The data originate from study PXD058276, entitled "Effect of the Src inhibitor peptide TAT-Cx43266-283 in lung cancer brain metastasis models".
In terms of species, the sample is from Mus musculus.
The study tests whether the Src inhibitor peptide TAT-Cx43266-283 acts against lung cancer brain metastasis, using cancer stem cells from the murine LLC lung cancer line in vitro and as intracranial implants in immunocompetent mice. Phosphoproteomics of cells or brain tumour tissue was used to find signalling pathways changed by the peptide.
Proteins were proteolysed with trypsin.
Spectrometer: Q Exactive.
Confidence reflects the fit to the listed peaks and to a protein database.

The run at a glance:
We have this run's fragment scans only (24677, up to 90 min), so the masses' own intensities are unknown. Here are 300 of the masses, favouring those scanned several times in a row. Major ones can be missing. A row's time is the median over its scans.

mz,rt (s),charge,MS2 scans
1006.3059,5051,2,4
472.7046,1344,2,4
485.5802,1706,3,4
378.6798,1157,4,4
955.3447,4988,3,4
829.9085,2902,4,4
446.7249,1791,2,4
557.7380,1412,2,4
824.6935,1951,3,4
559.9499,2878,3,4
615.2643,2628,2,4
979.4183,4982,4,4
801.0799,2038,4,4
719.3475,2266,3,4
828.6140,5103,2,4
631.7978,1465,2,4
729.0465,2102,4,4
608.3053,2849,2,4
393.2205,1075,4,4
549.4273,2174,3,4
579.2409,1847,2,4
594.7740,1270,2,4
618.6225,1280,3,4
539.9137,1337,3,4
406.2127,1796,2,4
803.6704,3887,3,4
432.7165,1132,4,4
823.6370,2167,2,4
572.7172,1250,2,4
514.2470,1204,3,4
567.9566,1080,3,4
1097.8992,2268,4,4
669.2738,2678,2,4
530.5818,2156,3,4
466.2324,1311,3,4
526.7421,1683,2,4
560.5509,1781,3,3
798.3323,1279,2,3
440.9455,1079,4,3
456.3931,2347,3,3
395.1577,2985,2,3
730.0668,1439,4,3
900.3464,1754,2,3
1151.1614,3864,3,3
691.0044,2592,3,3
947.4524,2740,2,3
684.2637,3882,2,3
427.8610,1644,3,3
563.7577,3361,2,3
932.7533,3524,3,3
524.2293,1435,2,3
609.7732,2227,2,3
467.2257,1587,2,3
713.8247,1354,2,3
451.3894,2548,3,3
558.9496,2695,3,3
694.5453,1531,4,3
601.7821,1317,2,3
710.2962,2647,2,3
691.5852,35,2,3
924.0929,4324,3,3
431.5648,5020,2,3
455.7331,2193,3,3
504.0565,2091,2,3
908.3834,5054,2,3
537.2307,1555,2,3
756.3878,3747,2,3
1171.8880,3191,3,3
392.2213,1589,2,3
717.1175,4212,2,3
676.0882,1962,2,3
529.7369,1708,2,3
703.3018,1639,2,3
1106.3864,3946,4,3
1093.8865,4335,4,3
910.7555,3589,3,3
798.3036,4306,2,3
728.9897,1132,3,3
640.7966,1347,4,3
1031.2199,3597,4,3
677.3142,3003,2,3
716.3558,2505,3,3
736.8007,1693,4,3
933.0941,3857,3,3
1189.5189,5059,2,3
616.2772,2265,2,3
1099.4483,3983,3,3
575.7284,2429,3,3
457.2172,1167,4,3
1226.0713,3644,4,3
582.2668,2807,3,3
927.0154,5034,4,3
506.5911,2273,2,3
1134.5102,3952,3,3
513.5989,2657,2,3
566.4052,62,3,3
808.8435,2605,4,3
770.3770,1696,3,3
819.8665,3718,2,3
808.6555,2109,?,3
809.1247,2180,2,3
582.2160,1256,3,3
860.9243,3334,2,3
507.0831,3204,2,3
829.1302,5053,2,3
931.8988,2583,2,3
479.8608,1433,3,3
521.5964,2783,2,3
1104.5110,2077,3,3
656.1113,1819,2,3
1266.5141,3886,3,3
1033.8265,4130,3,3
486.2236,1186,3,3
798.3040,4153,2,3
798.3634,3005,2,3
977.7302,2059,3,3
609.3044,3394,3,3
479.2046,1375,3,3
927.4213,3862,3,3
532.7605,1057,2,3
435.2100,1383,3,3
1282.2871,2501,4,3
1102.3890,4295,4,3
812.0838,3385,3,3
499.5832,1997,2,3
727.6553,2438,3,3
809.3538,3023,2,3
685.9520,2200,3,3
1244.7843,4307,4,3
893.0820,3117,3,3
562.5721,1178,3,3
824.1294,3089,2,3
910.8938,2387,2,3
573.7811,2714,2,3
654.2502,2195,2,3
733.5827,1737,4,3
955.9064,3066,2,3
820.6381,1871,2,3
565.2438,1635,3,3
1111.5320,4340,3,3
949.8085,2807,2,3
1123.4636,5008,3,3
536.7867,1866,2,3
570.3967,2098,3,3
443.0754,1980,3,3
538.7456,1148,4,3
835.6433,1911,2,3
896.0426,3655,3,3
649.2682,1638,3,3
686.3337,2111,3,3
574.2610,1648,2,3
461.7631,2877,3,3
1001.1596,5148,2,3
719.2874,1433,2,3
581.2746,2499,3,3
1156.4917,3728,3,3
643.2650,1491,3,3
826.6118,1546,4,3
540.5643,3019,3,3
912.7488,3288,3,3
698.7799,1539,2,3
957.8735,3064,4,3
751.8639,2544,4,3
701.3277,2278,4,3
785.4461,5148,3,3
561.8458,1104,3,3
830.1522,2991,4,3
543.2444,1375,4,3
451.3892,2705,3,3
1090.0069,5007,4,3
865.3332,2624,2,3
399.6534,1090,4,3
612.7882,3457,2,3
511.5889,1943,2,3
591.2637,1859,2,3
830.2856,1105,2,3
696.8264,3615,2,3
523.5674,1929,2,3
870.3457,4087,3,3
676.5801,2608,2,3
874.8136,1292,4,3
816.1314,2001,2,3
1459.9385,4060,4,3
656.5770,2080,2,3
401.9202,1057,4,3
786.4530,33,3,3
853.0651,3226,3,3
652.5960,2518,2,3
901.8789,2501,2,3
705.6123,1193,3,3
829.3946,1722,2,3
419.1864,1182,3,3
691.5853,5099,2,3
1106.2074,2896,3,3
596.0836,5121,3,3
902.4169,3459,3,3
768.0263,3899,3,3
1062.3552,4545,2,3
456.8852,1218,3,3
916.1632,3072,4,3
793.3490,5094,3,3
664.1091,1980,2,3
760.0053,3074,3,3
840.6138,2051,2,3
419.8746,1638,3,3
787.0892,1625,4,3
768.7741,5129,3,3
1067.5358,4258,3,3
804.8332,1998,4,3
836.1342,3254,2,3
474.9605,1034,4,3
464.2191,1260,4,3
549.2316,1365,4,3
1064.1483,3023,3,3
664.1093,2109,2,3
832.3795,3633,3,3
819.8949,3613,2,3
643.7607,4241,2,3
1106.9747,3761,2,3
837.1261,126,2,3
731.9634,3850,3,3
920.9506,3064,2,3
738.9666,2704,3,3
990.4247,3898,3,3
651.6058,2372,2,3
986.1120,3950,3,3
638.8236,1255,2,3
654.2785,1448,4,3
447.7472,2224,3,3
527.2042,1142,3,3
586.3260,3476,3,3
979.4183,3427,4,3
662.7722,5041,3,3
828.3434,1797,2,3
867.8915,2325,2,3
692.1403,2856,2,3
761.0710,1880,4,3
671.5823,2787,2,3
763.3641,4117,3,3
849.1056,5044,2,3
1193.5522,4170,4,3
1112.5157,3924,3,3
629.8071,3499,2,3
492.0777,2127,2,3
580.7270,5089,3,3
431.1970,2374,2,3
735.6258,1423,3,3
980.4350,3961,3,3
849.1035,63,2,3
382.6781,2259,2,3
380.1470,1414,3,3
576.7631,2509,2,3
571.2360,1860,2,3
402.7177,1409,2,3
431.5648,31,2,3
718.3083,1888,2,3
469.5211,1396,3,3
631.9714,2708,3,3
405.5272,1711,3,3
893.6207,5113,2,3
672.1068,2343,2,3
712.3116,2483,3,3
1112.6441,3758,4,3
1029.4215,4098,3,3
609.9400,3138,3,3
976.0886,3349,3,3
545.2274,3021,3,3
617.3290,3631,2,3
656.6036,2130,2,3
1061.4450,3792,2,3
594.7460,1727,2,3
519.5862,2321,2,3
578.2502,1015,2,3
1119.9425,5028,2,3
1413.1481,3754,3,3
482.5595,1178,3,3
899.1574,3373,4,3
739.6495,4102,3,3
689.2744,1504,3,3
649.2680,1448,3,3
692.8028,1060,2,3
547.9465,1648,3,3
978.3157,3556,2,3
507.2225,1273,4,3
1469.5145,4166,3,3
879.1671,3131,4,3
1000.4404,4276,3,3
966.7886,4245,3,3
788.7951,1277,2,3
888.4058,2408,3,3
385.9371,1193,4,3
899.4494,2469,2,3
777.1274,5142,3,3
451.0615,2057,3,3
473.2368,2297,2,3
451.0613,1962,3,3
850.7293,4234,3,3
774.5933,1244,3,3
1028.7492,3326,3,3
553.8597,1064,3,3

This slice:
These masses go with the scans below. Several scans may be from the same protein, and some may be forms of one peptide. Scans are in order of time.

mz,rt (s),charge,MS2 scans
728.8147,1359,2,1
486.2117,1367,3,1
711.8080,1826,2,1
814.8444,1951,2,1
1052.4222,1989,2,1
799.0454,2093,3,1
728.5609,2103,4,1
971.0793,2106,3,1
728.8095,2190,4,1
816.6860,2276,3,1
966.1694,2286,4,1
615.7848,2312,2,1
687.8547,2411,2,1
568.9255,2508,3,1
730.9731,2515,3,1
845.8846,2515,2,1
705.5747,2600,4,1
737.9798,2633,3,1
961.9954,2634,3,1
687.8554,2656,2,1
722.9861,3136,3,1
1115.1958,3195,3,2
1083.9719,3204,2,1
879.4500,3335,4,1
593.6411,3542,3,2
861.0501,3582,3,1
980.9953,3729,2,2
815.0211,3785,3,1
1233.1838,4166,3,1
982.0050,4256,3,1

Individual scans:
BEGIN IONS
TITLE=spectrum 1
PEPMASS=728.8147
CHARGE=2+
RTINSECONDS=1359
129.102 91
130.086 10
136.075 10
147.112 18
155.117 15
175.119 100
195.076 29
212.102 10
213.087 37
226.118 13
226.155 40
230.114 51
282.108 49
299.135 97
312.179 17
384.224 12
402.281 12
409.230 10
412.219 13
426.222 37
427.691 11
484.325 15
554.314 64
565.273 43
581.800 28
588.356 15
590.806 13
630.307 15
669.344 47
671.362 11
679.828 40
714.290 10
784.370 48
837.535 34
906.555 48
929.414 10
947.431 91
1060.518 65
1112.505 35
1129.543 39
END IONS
What each peak is: [(175.119, "y(1) +R"), (312.179, "y(2) +H"), (426.222, "y(3) +N"), (554.314, "y(4) +K"), (669.344, "y(5) +D"), (784.370, "y(6) +D"), (947.431, "y(7) +Y"), (1060.518, "y(8) +I"), (230.114, "b(2) +TQ"), (1129.543, "y(9)-98"), (565.273, "y(9)-98^2"), (212.102, "b(2)-18"), (213.087, "b(2)-17"), (299.135, "b(3)-98"), (412.219, "b(4)-98"), (679.828, "precursor-98^2"), (136.075, "imm(Y)")]
Interpretation: TQS(ph)IYDDKNHR (99%)

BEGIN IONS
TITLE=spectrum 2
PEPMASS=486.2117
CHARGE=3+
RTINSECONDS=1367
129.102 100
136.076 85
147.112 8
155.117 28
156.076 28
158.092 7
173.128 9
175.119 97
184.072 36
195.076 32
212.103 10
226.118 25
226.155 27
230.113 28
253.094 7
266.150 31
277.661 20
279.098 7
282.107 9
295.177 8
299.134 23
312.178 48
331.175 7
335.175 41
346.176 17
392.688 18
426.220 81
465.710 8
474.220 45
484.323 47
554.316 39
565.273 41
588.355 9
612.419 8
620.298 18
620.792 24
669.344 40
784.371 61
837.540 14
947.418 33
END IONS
The same neutral mass as scan 1, in a different charge state and at about the same time. Shared peaks include that scan's b(2), y(1), y(2), y(3), y(4), y(5) and y(6).
What each peak is: [(175.119, "y(1) +R"), (312.178, "y(2) +H"), (426.220, "y(3) +N"), (554.316, "y(4) +K"), (277.661, "y(4)^2"), (669.344, "y(5) +D"), (335.175, "y(5)^2"), (784.371, "y(6) +D"), (392.688, "y(6)^2"), (474.220, "y(7)^2 +Y"), (230.113, "b(2) +TQ"), (158.092, "y(1)-17"), (465.710, "y(7)-17^2"), (565.273, "y(9)-98^2"), (212.103, "b(2)-18"), (299.134, "b(3)-98"), (279.098, "internal-YD"), (136.076, "imm(Y)")]
Interpretation: TQS(ph)IYDDKNHR (99%)

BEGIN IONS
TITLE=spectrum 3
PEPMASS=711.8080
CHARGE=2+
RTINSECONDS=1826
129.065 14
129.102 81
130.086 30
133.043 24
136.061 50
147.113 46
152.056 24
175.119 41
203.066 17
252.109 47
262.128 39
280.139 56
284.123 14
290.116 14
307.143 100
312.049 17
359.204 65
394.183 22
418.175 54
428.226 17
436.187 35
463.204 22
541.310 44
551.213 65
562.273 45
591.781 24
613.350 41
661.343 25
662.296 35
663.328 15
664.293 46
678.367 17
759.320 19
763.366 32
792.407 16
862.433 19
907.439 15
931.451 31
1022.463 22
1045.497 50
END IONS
What each peak is: [(147.113, "y(1) +K"), (307.143, "y(2) +C(cam)"), (436.187, "y(3) +E"), (551.213, "y(4) +D"), (664.293, "y(5) +I"), (763.366, "y(6) +V"), (862.433, "y(7) +V"), (280.139, "b(3) +AAH"), (394.183, "b(4) +N"), (759.320, "b(7) +S(ph)VV"), (129.102, "y(1)-18"), (130.086, "y(1)-17"), (290.116, "y(2)-17"), (418.175, "y(3)-18"), (931.451, "y(8)-98"), (1045.497, "y(9)-98"), (591.781, "y(10)-98^2"), (262.128, "b(3)-18"), (463.204, "b(5)-98"), (562.273, "b(6)-98"), (661.343, "b(7)-98"), (252.109, "internal-HN"), (133.043, "imm(C(cam))")]
Interpretation: AAHNS(ph)VVIDEC(cam)K (99%)

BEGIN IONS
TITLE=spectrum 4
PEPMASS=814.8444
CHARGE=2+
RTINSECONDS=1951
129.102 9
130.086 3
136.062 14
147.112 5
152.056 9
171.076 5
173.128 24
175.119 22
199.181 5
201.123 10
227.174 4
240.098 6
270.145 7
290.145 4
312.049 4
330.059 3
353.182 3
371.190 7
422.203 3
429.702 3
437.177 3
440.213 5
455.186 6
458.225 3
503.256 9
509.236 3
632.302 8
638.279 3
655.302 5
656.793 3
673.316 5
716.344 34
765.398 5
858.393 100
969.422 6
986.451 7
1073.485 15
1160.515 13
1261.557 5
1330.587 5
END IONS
What each peak is: [(175.119, "y(1) +R"), (290.145, "y(2) +D"), (503.256, "y(4) +NV"), (632.302, "y(5) +E"), (858.393, "y(7) +PE"), (429.702, "y(7)^2"), (986.451, "y(8) +Q"), (1073.485, "y(9) +S"), (1160.515, "y(10) +S"), (1261.557, "y(11) +T"), (201.123, "b(2) +TV"), (969.422, "y(8)-17"), (1330.587, "y(12)-98"), (270.145, "b(3)-98"), (371.190, "b(4)-98"), (458.225, "b(5)-98"), (673.316, "b(7)-98"), (173.128, "a(2)")]
Interpretation: TVS(ph)TSSQPEENVDR (98%)

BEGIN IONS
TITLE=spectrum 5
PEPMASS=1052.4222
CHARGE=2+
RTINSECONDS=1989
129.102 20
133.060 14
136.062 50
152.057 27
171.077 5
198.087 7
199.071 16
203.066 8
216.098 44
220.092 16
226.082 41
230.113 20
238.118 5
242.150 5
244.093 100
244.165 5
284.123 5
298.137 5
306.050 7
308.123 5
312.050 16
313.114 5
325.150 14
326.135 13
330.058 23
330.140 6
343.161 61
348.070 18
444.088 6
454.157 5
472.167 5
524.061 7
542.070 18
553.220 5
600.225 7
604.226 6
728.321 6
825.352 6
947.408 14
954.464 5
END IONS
What each peak is: [(133.060, "y(1) +N"), (220.092, "y(2) +S"), (244.093, "b(2) +NE"), (343.161, "b(3) +V"), (203.066, "y(2)-17"), (330.140, "y(3)-18"), (604.226, "y(6)-17"), (947.408, "y(9)-98"), (226.082, "b(2)-18"), (325.150, "b(3)-18"), (326.135, "b(3)-17"), (216.098, "a(2)"), (230.113, "internal-TQ")]
Interpretation: NEVNGTSEDIKS(ph)EGDTQSN (65%); else NEVNGTSEDIKSEGDT(ph)QSN (10%); else NEVNGTS(ph)EDIKSEGDTQSN (10%)
The doubt is over which residue is modified.

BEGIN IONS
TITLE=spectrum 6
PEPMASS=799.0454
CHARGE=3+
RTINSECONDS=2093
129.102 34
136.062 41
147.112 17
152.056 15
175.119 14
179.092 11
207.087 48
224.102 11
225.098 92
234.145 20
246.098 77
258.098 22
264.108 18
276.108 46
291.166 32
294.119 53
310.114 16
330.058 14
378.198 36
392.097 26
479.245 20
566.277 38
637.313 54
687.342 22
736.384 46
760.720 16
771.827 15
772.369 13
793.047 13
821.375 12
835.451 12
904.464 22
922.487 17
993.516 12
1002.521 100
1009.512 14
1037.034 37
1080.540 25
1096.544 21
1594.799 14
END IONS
What each peak is: [(147.112, "y(1) +K"), (234.145, "y(2) +S"), (291.166, "y(3) +G"), (378.198, "y(4) +S"), (479.245, "y(5) +T"), (566.277, "y(6) +S"), (637.313, "y(7) +A"), (736.384, "y(8) +V"), (835.451, "y(9) +V"), (922.487, "y(10) +S"), (1009.512, "y(11) +S"), (1096.544, "y(12) +S"), (1594.799, "y(18)"), (904.464, "y(20)^2 +GR"), (1002.521, "y(22)^2 +PV"), (225.098, "b(2) +HS"), (392.097, "b(3) +S(ph)"), (129.102, "y(1)-18"), (993.516, "y(22)-18^2"), (1037.034, "y(23)-98^2"), (1080.540, "y(24)-98^2"), (207.087, "b(2)-18"), (294.119, "b(3)-98"), (821.375, "b(17)-18^2"), (793.047, "precursor-18^3")]
Interpretation: HSS(ph)PVGRPSVGSASSSVVASTSGSK (98%)

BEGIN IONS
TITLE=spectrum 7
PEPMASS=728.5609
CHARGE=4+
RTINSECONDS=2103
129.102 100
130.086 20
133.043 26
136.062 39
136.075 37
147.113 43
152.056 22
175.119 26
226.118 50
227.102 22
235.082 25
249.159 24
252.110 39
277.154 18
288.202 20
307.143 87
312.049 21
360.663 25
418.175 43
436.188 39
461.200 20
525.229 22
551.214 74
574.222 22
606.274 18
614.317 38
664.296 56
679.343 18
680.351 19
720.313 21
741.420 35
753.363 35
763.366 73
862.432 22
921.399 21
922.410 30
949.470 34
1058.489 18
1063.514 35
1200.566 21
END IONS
Compared with scan 3, the neutral mass is about 1488.61 Da heavier. The peaks in common include that scan's y(1), y(2), y(3), y(4), y(5), y(6) and y(7).
What each peak is: [(147.113, "y(1) +K"), (307.143, "y(2) +C(cam)"), (436.188, "y(3) +E"), (551.214, "y(4) +D"), (664.296, "y(5) +I"), (763.366, "y(6) +V"), (862.432, "y(7) +V"), (949.470, "y(8) +S"), (1063.514, "y(9) +N"), (1200.566, "y(10) +H"), (753.363, "y(13)^2 +YAA"), (252.110, "b(2) +NH"), (574.222, "b(9)^2"), (129.102, "y(1)-18"), (130.086, "y(1)-17"), (418.175, "y(3)-18"), (235.082, "b(2)-17"), (606.274, "b(5)-98"), (720.313, "b(6)-98"), (360.663, "b(6)-98^2"), (921.399, "b(8)-98"), (461.200, "b(8)-98^2"), (525.229, "b(9)-98^2"), (133.043, "imm(C(cam))"), (136.075, "imm(Y)")]
Interpretation: NHRES(ph)NSNQC(cam)VYAAHNSVVIDEC(cam)K (95%)

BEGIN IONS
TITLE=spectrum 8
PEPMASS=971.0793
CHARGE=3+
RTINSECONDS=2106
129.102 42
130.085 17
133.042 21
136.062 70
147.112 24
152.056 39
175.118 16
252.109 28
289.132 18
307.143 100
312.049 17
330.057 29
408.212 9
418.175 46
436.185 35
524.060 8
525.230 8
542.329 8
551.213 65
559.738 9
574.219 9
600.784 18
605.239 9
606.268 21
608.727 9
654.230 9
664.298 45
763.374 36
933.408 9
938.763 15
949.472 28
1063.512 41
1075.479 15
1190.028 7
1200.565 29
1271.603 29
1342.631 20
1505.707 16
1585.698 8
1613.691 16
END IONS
The same neutral mass as scan 7, at another charge and at about the same time. Recurring here: that scan's y(2), y(3), y(4), y(5), y(6), y(8), y(9) and y(10).
What each peak is: [(147.112, "y(1) +K"), (307.143, "y(2) +C(cam)"), (436.185, "y(3) +E"), (551.213, "y(4) +D"), (664.298, "y(5) +I"), (763.374, "y(6) +V"), (949.472, "y(8) +SV"), (1063.512, "y(9) +N"), (1200.565, "y(10) +H"), (600.784, "y(10)^2"), (1271.603, "y(11) +A"), (1342.631, "y(12) +A"), (1505.707, "y(13) +Y"), (252.109, "b(2) +NH"), (408.212, "b(3) +R"), (574.219, "b(9)^2"), (654.230, "b(10)^2 +C(cam)"), (129.102, "y(1)-18"), (130.085, "y(1)-17"), (289.132, "y(2)-18"), (418.175, "y(3)-18"), (606.268, "b(5)-98"), (525.230, "b(9)-98^2"), (605.239, "b(10)-98^2"), (1613.691, "b(14)-98"), (1075.479, "b(19)-98^2"), (133.042, "imm(C(cam))")]
Interpretation: NHRES(ph)NSNQC(cam)VYAAHNSVVIDEC(cam)K (65%); else NHRESNS(ph)NQC(cam)VYAAHNSVVIDEC(cam)K (35%)
The doubt is over which residue is modified.

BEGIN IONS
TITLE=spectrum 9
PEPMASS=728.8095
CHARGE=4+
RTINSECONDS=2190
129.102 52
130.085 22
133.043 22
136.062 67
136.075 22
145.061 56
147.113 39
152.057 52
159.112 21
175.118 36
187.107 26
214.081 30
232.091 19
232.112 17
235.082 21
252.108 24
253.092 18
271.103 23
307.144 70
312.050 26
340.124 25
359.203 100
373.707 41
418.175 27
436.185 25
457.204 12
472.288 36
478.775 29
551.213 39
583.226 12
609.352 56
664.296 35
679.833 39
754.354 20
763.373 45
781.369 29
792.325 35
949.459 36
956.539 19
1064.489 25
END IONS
What each peak is: [(147.113, "y(1) +K"), (307.144, "y(2) +C(cam)"), (436.185, "y(3) +E"), (551.213, "y(4) +D"), (664.296, "y(5) +I"), (763.373, "y(6) +V"), (949.459, "y(8) +SV"), (1064.489, "y(9) +N(deam)"), (252.108, "b(2) +NH"), (129.102, "y(1)-18"), (130.085, "y(1)-17"), (418.175, "y(3)-18"), (235.082, "b(2)-17"), (340.124, "internal-HN(deam)S"), (133.043, "imm(C(cam))"), (136.075, "imm(Y)")]
Interpretation: NHRESNSNQC(cam)VY(ph)AAHN(deam)SVVIDEC(cam)K (40%); else NHRESNS(ph)NQC(cam)VYAAHNSVVIDEC(cam)K as its M+1 isotope (15%); else NHRES(ph)NSNQC(cam)VYAAHNSVVIDEC(cam)K as its M+1 isotope (15%); else NHRESNSNQC(cam)VY(ph)AAHNSVVIDEC(cam)K as its M+1 isotope (5%)

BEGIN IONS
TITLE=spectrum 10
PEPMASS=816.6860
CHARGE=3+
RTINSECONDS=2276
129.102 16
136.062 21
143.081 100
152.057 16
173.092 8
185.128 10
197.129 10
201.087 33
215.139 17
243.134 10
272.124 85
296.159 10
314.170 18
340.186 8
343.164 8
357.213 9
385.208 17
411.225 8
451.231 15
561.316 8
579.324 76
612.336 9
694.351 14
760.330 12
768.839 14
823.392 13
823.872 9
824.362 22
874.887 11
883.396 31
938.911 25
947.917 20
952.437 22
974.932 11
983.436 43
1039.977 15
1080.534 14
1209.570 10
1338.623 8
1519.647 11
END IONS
What each peak is: [(579.324, "y(4)"), (694.351, "y(5) +D"), (823.392, "y(6) +E"), (952.437, "y(7) +E"), (1080.534, "y(8) +K"), (1209.570, "y(9) +E"), (1338.623, "y(10) +E"), (143.081, "b(2) +AA"), (272.124, "b(3) +E"), (385.208, "b(4) +L"), (129.102, "y(1)-18"), (561.316, "y(4)-18"), (768.839, "y(12)-98^2"), (883.396, "y(14)-98^2"), (947.917, "y(15)-98^2"), (983.436, "y(16)-98^2"), (1039.977, "y(17)-98^2"), (357.213, "a(4)"), (173.092, "internal-AE-28"), (185.128, "internal-LA"), (201.087, "internal-AE"), (215.139, "internal-EL-28"), (243.134, "internal-EL"), (296.159, "internal-AEL-18"), (314.170, "internal-AEL")]
Interpretation: AAELAETQS(ph)EEEKEEDFREK (95%)

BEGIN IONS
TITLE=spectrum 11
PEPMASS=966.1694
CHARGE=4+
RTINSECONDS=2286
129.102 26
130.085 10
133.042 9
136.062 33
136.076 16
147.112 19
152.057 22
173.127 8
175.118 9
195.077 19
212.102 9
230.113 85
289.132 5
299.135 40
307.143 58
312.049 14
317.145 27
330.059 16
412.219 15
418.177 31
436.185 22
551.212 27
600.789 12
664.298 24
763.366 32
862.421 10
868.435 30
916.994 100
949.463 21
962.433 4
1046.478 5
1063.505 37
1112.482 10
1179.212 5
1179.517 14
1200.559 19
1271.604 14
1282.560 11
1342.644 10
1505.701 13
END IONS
What each peak is: [(147.112, "y(1) +K"), (307.143, "y(2) +C(cam)"), (436.185, "y(3) +E"), (551.212, "y(4) +D"), (664.298, "y(5) +I"), (763.366, "y(6) +V"), (949.463, "y(8) +SV"), (1063.505, "y(9) +N"), (1200.559, "y(10) +H"), (600.789, "y(10)^2"), (1271.604, "y(11) +A"), (1342.644, "y(12) +A"), (1505.701, "y(13) +Y"), (230.113, "b(2) +TQ"), (317.145, "b(3) +S"), (129.102, "y(1)-18"), (130.085, "y(1)-17"), (289.132, "y(2)-18"), (418.177, "y(3)-18"), (1046.478, "y(9)-17"), (212.102, "b(2)-18"), (299.135, "b(3)-18"), (412.219, "b(4)-18"), (1282.560, "b(22)-98^2"), (133.042, "imm(C(cam))"), (136.076, "imm(Y)")]
Interpretation: TQSIYDDKNHRESNS(ph)NQC(cam)VYAAHNSVVIDEC(cam)K (45%); else TQSIYDDKNHRES(ph)NSNQC(cam)VYAAHNSVVIDEC(cam)K (45%)
The doubt is over which residue is modified.

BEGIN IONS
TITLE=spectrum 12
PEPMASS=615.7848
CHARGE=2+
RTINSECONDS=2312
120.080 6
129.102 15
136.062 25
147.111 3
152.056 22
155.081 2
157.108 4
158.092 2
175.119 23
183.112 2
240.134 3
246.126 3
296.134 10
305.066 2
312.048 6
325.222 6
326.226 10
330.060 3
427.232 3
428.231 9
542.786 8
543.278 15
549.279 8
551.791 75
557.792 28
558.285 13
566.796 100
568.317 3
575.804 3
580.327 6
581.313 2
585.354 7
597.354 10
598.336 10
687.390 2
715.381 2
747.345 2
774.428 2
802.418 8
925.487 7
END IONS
What each peak is: [(175.119, "y(1) +R"), (568.317, "b(6)"), (715.381, "b(7) +F"), (802.418, "b(8) +S"), (157.108, "y(1)-18"), (158.092, "y(1)-17"), (687.390, "a(7)"), (774.428, "a(8)"), (566.796, "precursor-98^2"), (120.080, "imm(F)")]
Interpretation: RGGPISFSSS(ph)R (55%); else RGGPISFSS(ph)SR (30%)
The doubt is over which residue is modified.

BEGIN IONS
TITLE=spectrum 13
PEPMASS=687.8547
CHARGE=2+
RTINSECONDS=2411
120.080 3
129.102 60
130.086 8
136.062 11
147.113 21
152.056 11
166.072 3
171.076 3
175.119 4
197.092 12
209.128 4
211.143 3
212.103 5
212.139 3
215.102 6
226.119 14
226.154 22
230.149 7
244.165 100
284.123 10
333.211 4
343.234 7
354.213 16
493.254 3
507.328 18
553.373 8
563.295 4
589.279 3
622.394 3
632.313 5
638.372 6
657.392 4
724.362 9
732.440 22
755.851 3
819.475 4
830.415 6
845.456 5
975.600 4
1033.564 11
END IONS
What each peak is: [(147.113, "y(1) +K"), (244.165, "y(2) +P"), (343.234, "y(3) +V"), (553.373, "y(5) +PL"), (215.102, "b(2) +(ac)-AT"), (129.102, "y(1)-18"), (130.086, "y(1)-17"), (226.154, "y(2)-18"), (622.394, "y(6)-98"), (975.600, "y(9)-98"), (197.092, "b(2)-18"), (284.123, "b(3)-18"), (724.362, "b(7)-98"), (1033.564, "b(10)-98"), (211.143, "internal-PL"), (226.119, "internal-PQ"), (354.213, "internal-PQK")]
Interpretation: (ac)-ATSPQKS(ph)PLVPK (95%)

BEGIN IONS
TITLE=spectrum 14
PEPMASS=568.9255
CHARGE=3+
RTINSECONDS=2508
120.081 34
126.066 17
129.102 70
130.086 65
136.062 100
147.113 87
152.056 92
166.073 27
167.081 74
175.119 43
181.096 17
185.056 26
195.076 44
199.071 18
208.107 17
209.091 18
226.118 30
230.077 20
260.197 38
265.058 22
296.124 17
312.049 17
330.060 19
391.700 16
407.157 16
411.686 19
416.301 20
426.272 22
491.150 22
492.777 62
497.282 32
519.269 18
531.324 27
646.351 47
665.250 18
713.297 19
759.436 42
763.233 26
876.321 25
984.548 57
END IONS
What each peak is: [(175.119, "y(1) +R"), (416.301, "y(3) +IK"), (531.324, "y(4) +D"), (646.351, "y(5) +D"), (759.436, "y(6) +L"), (984.548, "y(8) +PQ"), (492.777, "y(8)^2"), (230.077, "b(2) +DN"), (491.150, "internal-PS(ph)PE")]
Interpretation: DNPS(ph)PEPQLDDIKR as its M+1 isotope (90%)

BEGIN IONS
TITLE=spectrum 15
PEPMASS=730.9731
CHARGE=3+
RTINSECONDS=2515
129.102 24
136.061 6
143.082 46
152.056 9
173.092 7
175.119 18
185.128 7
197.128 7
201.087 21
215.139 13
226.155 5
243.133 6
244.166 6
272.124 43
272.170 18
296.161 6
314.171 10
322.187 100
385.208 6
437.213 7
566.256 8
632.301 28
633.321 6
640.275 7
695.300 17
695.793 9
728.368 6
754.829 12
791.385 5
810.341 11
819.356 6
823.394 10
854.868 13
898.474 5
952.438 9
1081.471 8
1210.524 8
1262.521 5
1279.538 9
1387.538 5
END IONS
Against scan 10, this peptide measures about 257.14 Da lighter. Recurring here: scan 10's b(2), b(3) and b(4). Moved by the same mass: scan 10's y(4) to 322.187 (y(2) here), y(5) to 437.213 (y(3) here), y(6) to 566.256 (y(4) here), y(7) to 695.300 (y(5) here), y(8) to 823.394 (y(6) here).
What each peak is: [(175.119, "y(1) +R"), (322.187, "y(2) +F"), (437.213, "y(3) +D"), (566.256, "y(4) +E"), (695.300, "y(5) +E"), (823.394, "y(6) +K"), (952.438, "y(7) +E"), (1081.471, "y(8) +E"), (1210.524, "y(9) +E"), (143.082, "b(2) +AA"), (272.124, "b(3) +E"), (385.208, "b(4) +L"), (1279.538, "y(10)-98"), (640.275, "y(10)-98^2"), (754.829, "y(12)-98^2"), (819.356, "y(13)-98^2"), (854.868, "y(14)-98^2"), (173.092, "internal-AE-28"), (185.128, "internal-LA"), (201.087, "internal-AE"), (215.139, "internal-EL-28"), (243.133, "internal-EL"), (296.161, "internal-AEL-18"), (314.171, "internal-AEL")]
Interpretation: AAELAETQS(ph)EEEKEEDFR (98%)

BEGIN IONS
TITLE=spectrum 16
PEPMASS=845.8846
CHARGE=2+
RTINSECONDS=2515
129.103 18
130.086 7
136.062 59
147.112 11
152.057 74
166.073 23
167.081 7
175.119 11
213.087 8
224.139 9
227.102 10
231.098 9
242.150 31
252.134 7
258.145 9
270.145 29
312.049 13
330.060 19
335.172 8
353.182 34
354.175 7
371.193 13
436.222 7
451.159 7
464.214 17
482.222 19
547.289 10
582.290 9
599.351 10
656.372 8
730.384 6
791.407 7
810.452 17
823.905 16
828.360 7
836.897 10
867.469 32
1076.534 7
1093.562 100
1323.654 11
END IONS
What each peak is: [(147.112, "y(1) +K"), (599.351, "y(5)"), (656.372, "y(6) +G"), (810.452, "y(8) +PG"), (867.469, "y(9) +G"), (1093.562, "y(11) +PE"), (547.289, "y(11)^2"), (1323.654, "y(13) +TE"), (129.103, "y(1)-18"), (130.086, "y(1)-17"), (258.145, "y(2)-17"), (1076.534, "y(11)-17"), (270.145, "b(3)-98"), (371.193, "b(4)-98"), (451.159, "b(4)-18")]
Interpretation: S(ph)SITEPEGPGGPNIQK (50%); else SS(ph)ITEPEGPGGPNIQK (45%)
The doubt is over which residue is modified.

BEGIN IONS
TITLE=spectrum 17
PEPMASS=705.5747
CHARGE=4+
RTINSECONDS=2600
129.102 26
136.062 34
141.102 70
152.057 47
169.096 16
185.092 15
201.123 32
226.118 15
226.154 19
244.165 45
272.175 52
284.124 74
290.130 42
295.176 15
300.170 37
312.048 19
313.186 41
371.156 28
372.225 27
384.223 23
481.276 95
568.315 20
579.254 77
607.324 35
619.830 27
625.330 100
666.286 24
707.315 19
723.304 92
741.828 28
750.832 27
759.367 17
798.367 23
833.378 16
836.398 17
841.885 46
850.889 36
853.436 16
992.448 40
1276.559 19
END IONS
What each peak is: [(244.165, "y(2) +PK"), (579.254, "y(5) +PAS(ph)"), (290.130, "y(5)^2"), (666.286, "y(6) +S"), (723.304, "y(7) +G"), (836.398, "y(8) +L"), (300.170, "b(2) +LW"), (759.367, "b(6)"), (1276.559, "b(11)"), (707.315, "b(12)^2 +H"), (750.832, "b(13)^2 +S"), (850.889, "b(15)^2 +LS"), (992.448, "b(18)^2 +PAD"), (129.102, "y(1)-18"), (226.154, "y(2)-18"), (313.186, "y(3)-98"), (384.223, "y(4)-98"), (481.276, "y(5)-98"), (568.315, "y(6)-98"), (625.330, "y(7)-98"), (853.436, "y(9)-98"), (741.828, "b(13)-18^2"), (798.367, "b(14)-18^2"), (841.885, "b(15)-18^2"), (272.175, "a(2)"), (141.102, "internal-PA-28"), (169.096, "internal-PA"), (185.092, "internal-SP"), (201.123, "internal-SL"), (284.124, "internal-PAD"), (371.156, "internal-SPAD")]
Interpretation: LWQGHHATESEHSLSPADLGSPAS(ph)PK (99%)

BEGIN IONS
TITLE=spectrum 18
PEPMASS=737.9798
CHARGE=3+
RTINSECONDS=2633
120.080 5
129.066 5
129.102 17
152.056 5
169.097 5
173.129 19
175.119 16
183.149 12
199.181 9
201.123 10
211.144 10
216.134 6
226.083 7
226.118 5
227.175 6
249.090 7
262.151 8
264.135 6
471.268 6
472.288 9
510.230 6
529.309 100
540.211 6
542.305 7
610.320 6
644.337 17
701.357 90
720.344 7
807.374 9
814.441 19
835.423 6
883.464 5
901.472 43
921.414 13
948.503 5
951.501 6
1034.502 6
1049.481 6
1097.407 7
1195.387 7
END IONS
What each peak is: [(175.119, "y(1) +R"), (262.151, "y(2) +S"), (720.344, "y(6)"), (807.374, "y(7) +S"), (921.414, "y(8) +N"), (1034.502, "y(9) +L"), (249.090, "b(2) +TM(ox)"), (120.080, "imm(F)")]
Interpretation: TM(ox)TTNSS(ph)DPFLNSGTYHSR (30%); else TM(ox)TTNS(ph)SDPFLNSGTYHSR (20%); else TM(ox)TT(ph)NSSDPFLNSGTYHSR (15%); else TM(ox)T(ph)TNSSDPFLNSGTYHSR (10%)
The doubt is over which residue is modified.

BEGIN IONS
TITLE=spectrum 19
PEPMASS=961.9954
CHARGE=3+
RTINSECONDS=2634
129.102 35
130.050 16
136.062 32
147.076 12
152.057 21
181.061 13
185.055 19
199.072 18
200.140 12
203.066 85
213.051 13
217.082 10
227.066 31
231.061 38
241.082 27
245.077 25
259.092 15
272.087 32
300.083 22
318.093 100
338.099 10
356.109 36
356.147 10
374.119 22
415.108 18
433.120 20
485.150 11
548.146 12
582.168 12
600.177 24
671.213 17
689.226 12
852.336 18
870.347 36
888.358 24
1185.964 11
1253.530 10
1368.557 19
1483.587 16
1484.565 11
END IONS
What each peak is: [(245.077, "b(2) +ED"), (374.119, "b(3) +E"), (689.226, "b(6) +EDA"), (888.358, "b(8) +KA"), (203.066, "y(2)-98"), (318.093, "y(3)-98"), (433.120, "y(4)-98"), (548.146, "y(5)-98"), (227.066, "b(2)-18"), (356.109, "b(3)-18"), (485.150, "b(4)-18"), (600.177, "b(5)-18"), (671.213, "b(6)-18"), (870.347, "b(8)-18"), (1185.964, "b(21)-98^2"), (217.082, "a(2)"), (200.140, "internal-AK"), (231.061, "internal-DD"), (241.082, "internal-EE-18"), (259.092, "internal-EE"), (356.147, "internal-PEE")]
Interpretation: EDEEDAKAPEEVVRES(ph)DDDDDDS(ph)D (90%)

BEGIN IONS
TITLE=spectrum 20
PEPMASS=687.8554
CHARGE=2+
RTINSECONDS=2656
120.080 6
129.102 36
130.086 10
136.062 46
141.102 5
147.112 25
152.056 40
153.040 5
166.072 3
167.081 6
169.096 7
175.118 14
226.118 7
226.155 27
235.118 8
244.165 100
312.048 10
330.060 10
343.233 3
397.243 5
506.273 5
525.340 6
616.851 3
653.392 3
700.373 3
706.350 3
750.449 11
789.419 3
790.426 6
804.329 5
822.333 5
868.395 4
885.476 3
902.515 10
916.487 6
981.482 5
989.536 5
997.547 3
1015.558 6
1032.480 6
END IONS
The same precursor as scan 13, but 4 min later. Shared peaks include scan 13's y(1), y(2) and y(3).
What each peak is: [(147.112, "y(1) +K"), (244.165, "y(2) +P"), (343.233, "y(3) +V"), (822.333, "b(7)"), (1032.480, "b(9) +PL"), (129.102, "y(1)-18"), (130.086, "y(1)-17"), (226.155, "y(2)-18"), (804.329, "b(7)-18")]
Interpretation: (ac)-ATSPQKS(ph)PLVPK (80%); else (ac)-ATS(ph)PQKSPLVPK (5%)
The doubt is over which residue is modified.

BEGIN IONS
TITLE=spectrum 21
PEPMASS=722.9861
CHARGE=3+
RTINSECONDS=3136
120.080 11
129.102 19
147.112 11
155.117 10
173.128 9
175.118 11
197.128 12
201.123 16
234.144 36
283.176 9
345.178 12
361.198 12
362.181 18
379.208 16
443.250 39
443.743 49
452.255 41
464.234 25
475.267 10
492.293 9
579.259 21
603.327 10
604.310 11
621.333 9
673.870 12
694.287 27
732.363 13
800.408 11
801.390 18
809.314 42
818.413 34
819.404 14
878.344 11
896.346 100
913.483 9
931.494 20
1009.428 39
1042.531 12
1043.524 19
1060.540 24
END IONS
What each peak is: [(147.112, "y(1) +K"), (234.144, "y(2) +S"), (464.234, "y(4) +TE"), (579.259, "y(5) +D"), (694.287, "y(6) +D"), (809.314, "y(7) +D"), (896.346, "y(8) +S"), (1009.428, "y(9) +L"), (379.208, "b(3) +QLH"), (492.293, "b(4) +I"), (621.333, "b(5) +E"), (129.102, "y(1)-18"), (345.178, "y(3)-18"), (361.198, "b(3)-18"), (362.181, "b(3)-17"), (475.267, "b(4)-17"), (603.327, "b(5)-18"), (604.310, "b(5)-17"), (732.363, "b(7)-17"), (818.413, "b(8)-98"), (931.494, "b(9)-98"), (1060.540, "b(10)-98"), (173.128, "internal-LS-28"), (201.123, "internal-LS"), (443.250, "internal-LELS")]
Interpretation: QLHIEGAS(ph)LELSDDDTESK (99%)

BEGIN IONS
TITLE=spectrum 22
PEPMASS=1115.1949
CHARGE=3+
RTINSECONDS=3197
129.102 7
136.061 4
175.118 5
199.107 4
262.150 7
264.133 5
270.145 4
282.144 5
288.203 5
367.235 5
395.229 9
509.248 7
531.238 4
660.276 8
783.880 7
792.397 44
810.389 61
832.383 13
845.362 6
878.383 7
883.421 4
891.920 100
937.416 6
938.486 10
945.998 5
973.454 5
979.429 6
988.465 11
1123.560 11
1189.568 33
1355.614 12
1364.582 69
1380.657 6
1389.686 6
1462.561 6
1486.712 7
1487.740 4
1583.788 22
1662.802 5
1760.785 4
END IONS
What each peak is: [(175.118, "y(1) +R"), (262.150, "y(2) +S"), (878.383, "y(8)"), (979.429, "y(9) +T"), (1189.568, "y(11) +PL"), (1389.686, "y(13) +SL"), (1583.788, "y(15) +PP"), (792.397, "y(15)^2"), (945.998, "y(18)^2 +PPL"), (199.107, "b(2) +TP"), (270.145, "b(3) +A"), (531.238, "b(6) +SSS"), (660.276, "b(7) +E"), (988.465, "b(10) +TAR"), (1760.785, "b(17)"), (783.880, "y(15)-17^2"), (1355.614, "b(14)-98"), (1662.802, "b(17)-98"), (264.133, "internal-PPS-18"), (282.144, "internal-PPS"), (395.229, "internal-LPPS")]
Interpretation: TPASSSETARPSNS(ph)PPLPPSLPLTGTAEEESR (75%); else TPASSSETARPS(ph)NSPPLPPSLPLTGTAEEESR (15%)
The doubt is over which residue is modified.

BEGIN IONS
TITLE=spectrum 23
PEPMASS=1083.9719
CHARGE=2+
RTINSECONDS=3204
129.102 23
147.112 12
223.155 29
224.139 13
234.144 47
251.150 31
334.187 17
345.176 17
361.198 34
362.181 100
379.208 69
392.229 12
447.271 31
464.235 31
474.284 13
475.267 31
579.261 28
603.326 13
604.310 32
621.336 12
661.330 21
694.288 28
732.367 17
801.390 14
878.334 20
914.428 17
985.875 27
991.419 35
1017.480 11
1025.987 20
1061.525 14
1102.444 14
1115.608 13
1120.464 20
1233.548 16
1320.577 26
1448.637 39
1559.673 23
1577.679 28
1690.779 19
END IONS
Same neutral mass as scan 21, in a different charge state. A modification may sit on another residue here, which would move the fragments between the two sites. Shared peaks include that scan's b(3), b(5), y(1), y(2), y(4), y(5) and y(6).
What each peak is: [(147.112, "y(1) +K"), (234.144, "y(2) +S"), (464.235, "y(4) +TE"), (579.261, "y(5) +D"), (694.288, "y(6) +D"), (379.208, "b(3) +QLH"), (621.336, "b(5) +IE"), (129.102, "y(1)-18"), (345.176, "y(3)-18"), (878.334, "y(8)-98"), (991.419, "y(9)-98"), (1120.464, "y(10)-98"), (1233.548, "y(11)-98"), (1320.577, "y(12)-98"), (1448.637, "y(14)-98"), (1577.679, "y(15)-98"), (224.139, "b(2)-18"), (361.198, "b(3)-18"), (362.181, "b(3)-17"), (474.284, "b(4)-18"), (603.326, "b(5)-18"), (604.310, "b(5)-17"), (661.330, "b(6)-17"), (732.367, "b(7)-17"), (1061.525, "b(10)-17"), (223.155, "internal-LH-28"), (251.150, "internal-LH")]
Interpretation: QLHIEGASLELS(ph)DDDTESK (99%)

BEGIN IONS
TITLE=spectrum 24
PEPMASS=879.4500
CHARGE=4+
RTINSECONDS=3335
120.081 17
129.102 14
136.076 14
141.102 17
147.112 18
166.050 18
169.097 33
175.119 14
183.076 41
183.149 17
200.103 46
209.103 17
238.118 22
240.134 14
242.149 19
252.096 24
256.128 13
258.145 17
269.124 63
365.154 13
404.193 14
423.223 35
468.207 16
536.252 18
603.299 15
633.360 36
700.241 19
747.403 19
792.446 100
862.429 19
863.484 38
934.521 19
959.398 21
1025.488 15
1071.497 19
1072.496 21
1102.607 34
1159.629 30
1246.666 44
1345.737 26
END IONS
What each peak is: [(175.119, "y(1) +R"), (792.446, "y(7)"), (863.484, "y(8) +A"), (934.521, "y(9) +A"), (1102.607, "y(11) +PA"), (1159.629, "y(12) +G"), (1246.666, "y(13) +S"), (1345.737, "y(14) +V"), (209.103, "b(2) +AH"), (959.398, "b(9)"), (365.154, "b(4)-98"), (700.241, "b(7)-18"), (238.118, "internal-PAS-18"), (240.134, "internal-PAA"), (242.149, "internal-LGA"), (256.128, "internal-PAS"), (258.145, "internal-AVS")]
Interpretation: AHSS(ph)PASLQLGAVSPGTLTASGVVSGPAAAPAAQHLR (65%); else AHS(ph)SPASLQLGAVSPGTLTASGVVSGPAAAPAAQHLR (20%)
The doubt is over which residue is modified.

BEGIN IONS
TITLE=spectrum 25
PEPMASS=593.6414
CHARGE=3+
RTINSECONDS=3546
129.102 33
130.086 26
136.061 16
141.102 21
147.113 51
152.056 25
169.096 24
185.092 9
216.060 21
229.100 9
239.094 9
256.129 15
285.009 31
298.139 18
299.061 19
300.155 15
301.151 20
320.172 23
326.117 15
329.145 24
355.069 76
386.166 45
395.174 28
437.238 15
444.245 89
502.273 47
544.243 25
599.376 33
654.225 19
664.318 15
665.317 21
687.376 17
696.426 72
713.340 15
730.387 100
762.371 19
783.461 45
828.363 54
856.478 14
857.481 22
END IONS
What each peak is: [(147.113, "y(1) +K"), (599.376, "y(5)"), (696.426, "y(6) +P"), (783.461, "y(7) +S"), (320.172, "b(2) +RY"), (713.340, "b(5) +S(ph)LI"), (828.363, "b(6) +D"), (129.102, "y(1)-18"), (130.086, "y(1)-17"), (502.273, "b(4)-98"), (256.129, "internal-PAS"), (437.238, "internal-PPEL")]
Interpretation: RYS(ph)LIDPASPPELLK (95%)

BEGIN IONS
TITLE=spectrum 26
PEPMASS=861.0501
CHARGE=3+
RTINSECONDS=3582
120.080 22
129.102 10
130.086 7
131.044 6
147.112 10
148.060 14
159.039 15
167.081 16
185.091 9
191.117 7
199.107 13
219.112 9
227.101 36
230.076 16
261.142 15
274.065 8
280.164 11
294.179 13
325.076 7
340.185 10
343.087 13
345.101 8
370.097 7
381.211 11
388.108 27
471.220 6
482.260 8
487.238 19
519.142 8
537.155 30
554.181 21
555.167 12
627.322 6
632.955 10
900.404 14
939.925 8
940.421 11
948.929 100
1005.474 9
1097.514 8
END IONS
What each peak is: [(147.112, "y(1) +K"), (294.179, "y(2) +F"), (381.211, "y(3) +S"), (482.260, "y(4) +T"), (900.404, "y(15)^2"), (948.929, "y(16)^2 +P"), (1005.474, "y(17)^2 +L"), (1097.514, "y(19)^2 +PS"), (159.039, "b(1) +(carb)-D"), (274.065, "b(2) +D"), (388.108, "b(3) +N"), (129.102, "y(1)-18"), (130.086, "y(1)-17"), (939.925, "y(16)-18^2"), (940.421, "y(16)-17^2"), (370.097, "b(3)-18"), (554.181, "b(5)-18"), (555.167, "b(5)-17"), (131.044, "a(1)"), (167.081, "internal-PS-18"), (185.091, "internal-PS"), (199.107, "internal-PE-28"), (227.101, "internal-PE"), (230.076, "internal-DN"), (471.220, "internal-PPFE"), (627.322, "internal-PPFER"), (120.080, "imm(F)")]
Interpretation: (carb)-DDNPSLPPFERPEAEAMC(cam)TSFK (35%)

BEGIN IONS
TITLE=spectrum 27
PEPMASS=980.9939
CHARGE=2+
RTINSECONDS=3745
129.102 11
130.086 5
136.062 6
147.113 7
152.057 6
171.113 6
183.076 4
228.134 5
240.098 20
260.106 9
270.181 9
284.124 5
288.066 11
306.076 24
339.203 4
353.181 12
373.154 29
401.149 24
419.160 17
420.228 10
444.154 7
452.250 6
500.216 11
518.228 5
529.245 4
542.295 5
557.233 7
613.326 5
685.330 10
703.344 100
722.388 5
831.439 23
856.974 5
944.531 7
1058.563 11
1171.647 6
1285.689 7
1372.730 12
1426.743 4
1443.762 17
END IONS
What each peak is: nothing assigned
Interpretation: unassigned

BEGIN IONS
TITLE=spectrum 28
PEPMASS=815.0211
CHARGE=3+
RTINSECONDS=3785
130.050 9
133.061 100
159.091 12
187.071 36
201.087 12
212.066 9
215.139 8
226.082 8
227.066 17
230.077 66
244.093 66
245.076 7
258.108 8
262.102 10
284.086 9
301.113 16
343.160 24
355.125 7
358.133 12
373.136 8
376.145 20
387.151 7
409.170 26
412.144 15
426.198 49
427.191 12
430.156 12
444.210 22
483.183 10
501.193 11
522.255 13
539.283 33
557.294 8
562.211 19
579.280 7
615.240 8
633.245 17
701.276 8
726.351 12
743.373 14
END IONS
What each peak is: nothing assigned
Interpretation: unknown

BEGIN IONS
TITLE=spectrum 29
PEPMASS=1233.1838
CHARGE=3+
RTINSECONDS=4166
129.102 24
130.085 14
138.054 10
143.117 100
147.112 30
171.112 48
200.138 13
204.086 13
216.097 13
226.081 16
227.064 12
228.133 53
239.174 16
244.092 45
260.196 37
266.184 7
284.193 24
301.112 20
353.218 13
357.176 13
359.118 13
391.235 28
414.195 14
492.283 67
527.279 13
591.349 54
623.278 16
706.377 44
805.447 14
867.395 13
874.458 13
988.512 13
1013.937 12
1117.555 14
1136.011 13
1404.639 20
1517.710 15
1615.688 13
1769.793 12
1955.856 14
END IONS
What each peak is: [(147.112, "y(1) +K"), (260.196, "y(2) +L"), (391.235, "y(3) +M"), (492.283, "y(4) +T"), (591.349, "y(5) +V"), (706.377, "y(6) +D"), (805.447, "y(7) +V"), (1615.688, "y(14)"), (171.112, "b(2) +GI"), (284.193, "b(3) +I"), (527.279, "b(5) +NE"), (129.102, "y(1)-18"), (130.085, "y(1)-17"), (874.458, "y(8)-98"), (988.512, "y(9)-98"), (1117.555, "y(10)-98"), (1517.710, "y(14)-98"), (1769.793, "y(16)-98"), (1955.856, "y(18)-98"), (1136.011, "y(21)-98^2"), (266.184, "b(3)-18"), (143.117, "a(2)"), (200.138, "internal-IN-28"), (216.097, "internal-NE-28"), (226.081, "internal-NE-18"), (228.133, "internal-IN"), (244.092, "internal-NE"), (357.176, "internal-INE"), (359.118, "internal-NED")]
Interpretation: GIINEDDDNDDIMLAADHDLGDDENS(ph)VDVTMLK (99%)

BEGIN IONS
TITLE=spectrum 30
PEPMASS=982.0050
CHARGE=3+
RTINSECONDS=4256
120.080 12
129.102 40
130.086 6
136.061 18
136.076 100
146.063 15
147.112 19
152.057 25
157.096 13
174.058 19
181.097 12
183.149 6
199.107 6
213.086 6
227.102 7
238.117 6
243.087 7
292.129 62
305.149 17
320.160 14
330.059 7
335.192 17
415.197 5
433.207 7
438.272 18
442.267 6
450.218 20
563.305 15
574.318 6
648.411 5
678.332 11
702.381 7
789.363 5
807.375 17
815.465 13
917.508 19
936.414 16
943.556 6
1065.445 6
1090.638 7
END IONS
What each peak is: [(147.112, "y(1) +K"), (335.192, "y(3) +ST"), (450.218, "y(4) +D"), (563.305, "y(5) +L"), (678.332, "y(6) +D"), (807.375, "y(7) +E"), (936.414, "y(8) +E"), (1065.445, "y(9) +E"), (174.058, "b(1) +(ac)-M"), (129.102, "y(1)-18"), (130.086, "y(1)-17"), (789.363, "y(7)-18"), (146.063, "a(1)")]
Interpretation: (ac)-MDPTC(cam)EES(ph)PAEDS(ph)NNEEEDLDSTK (65%); else (ac)-MDPT(ph)C(cam)EES(ph)PAEDSNNEEEDLDSTK (20%); else (ac)-MDPT(ph)C(cam)EESPAEDS(ph)NNEEEDLDSTK (5%)
The doubt is over which residue is modified.

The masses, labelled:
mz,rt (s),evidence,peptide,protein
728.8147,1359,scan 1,TQS(ph)IYDDKNHR,Slc1a2
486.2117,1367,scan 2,TQS(ph)IYDDKNHR,Slc1a2
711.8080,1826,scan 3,AAHNS(ph)VVIDEC(cam)K,Slc1a2
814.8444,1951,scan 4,TVS(ph)TSSQPEENVDR,Abl2
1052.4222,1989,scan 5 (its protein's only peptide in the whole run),NEVNGTSEDIKS(ph)EGDTQSN (site uncertain),Luc7l3 (rests on one peptide)
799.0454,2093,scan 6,HSS(ph)PVGRPSVGSASSSVVASTSGSK,Clip2
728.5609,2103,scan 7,NHRES(ph)NSNQC(cam)VYAAHNSVVIDEC(cam)K,Slc1a2
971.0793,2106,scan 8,NHRES(ph)NSNQC(cam)VYAAHNSVVIDEC(cam)K (site uncertain),Slc1a2
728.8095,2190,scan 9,NHRESNSNQC(cam)VY(ph)AAHN(deam)SVVIDEC(cam)K (only a guess),"Slc1a2, if the peptide is right"
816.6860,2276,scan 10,AAELAETQS(ph)EEEKEEDFREK,Wdhd1
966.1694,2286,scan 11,TQSIYDDKNHRESNS(ph)NQC(cam)VYAAHNSVVIDEC(cam)K (site uncertain),Slc1a2
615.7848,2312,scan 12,RGGPISFSSS(ph)R (site uncertain),Myh10
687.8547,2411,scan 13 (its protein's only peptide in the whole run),(ac)-ATSPQKS(ph)PLVPK,Parva (rests on one peptide)
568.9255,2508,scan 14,DNPS(ph)PEPQLDDIKR as its M+1 isotope,-
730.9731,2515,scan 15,AAELAETQS(ph)EEEKEEDFR,Wdhd1
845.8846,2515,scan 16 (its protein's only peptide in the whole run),S(ph)SITEPEGPGGPNIQK (site uncertain),Ppp1r13b (rests on one peptide)
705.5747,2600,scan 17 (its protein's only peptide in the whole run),LWQGHHATESEHSLSPADLGSPAS(ph)PK,Nab1 (rests on one peptide)
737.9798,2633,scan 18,TM(ox)TTNSS(ph)DPFLNSGTYHSR (only a guess),"Yap1, if the peptide is right"
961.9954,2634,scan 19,EDEEDAKAPEEVVRES(ph)DDDDDDS(ph)D,Wdr55
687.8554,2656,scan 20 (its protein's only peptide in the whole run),(ac)-ATSPQKS(ph)PLVPK (site uncertain),Parva (rests on one peptide)
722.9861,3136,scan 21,QLHIEGAS(ph)LELSDDDTESK,Myh10
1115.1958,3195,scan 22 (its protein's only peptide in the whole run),TPASSSETARPSNS(ph)PPLPPSLPLTGTAEEESR (site uncertain),Eml4 (rests on one peptide)
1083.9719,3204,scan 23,QLHIEGASLELS(ph)DDDTESK,Myh10
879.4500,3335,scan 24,AHSS(ph)PASLQLGAVSPGTLTASGVVSGPAAAPAAQHLR (site uncertain),Yap1
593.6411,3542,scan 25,RYS(ph)LIDPASPPELLK,Clip2
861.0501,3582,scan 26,(carb)-DDNPSLPPFERPEAEAMC(cam)TSFK (only a guess),"Alb, if the peptide is right"
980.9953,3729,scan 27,not assigned,-
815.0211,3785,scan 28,not assigned,-
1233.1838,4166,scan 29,GIINEDDDNDDIMLAADHDLGDDENS(ph)VDVTMLK,Wdhd1
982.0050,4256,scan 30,(ac)-MDPTC(cam)EES(ph)PAEDS(ph)NNEEEDLDSTK (site uncertain),Wdr55

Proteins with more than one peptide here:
- Scans 1, 2, 3, 7, 8 and 11: 4 peptides of Excitatory amino acid transporter 2 (Slc1a2, P43006). These scans cover residues 518-549 of its 572 residues. Scan 9 may belong here too.
- Scans 6 and 25: 2 peptides of CAP-Gly domain-containing linker protein 2 (Clip2, Q9Z0H8). These scans cover residues 16-40 and 972-986 of its 1047 residues.
- Scans 10, 15 and 29: 3 peptides of WD repeat and HMG-box DNA-binding protein 1 (Wdhd1, P59328). These scans cover residues 352-384 and 813-832 of its 1117 residues.
- Scans 12, 21 and 23: 2 peptides of Myosin-10 (Myh10, Q61879). These scans cover residues 1930-1940 and 1945-1963 of its 1976 residues.
- Scans 19 and 30: 2 peptides of WD repeat-containing protein 55 (Wdr55, Q9CX97). These scans cover residues 1-24 and 365-388 of its 388 residues.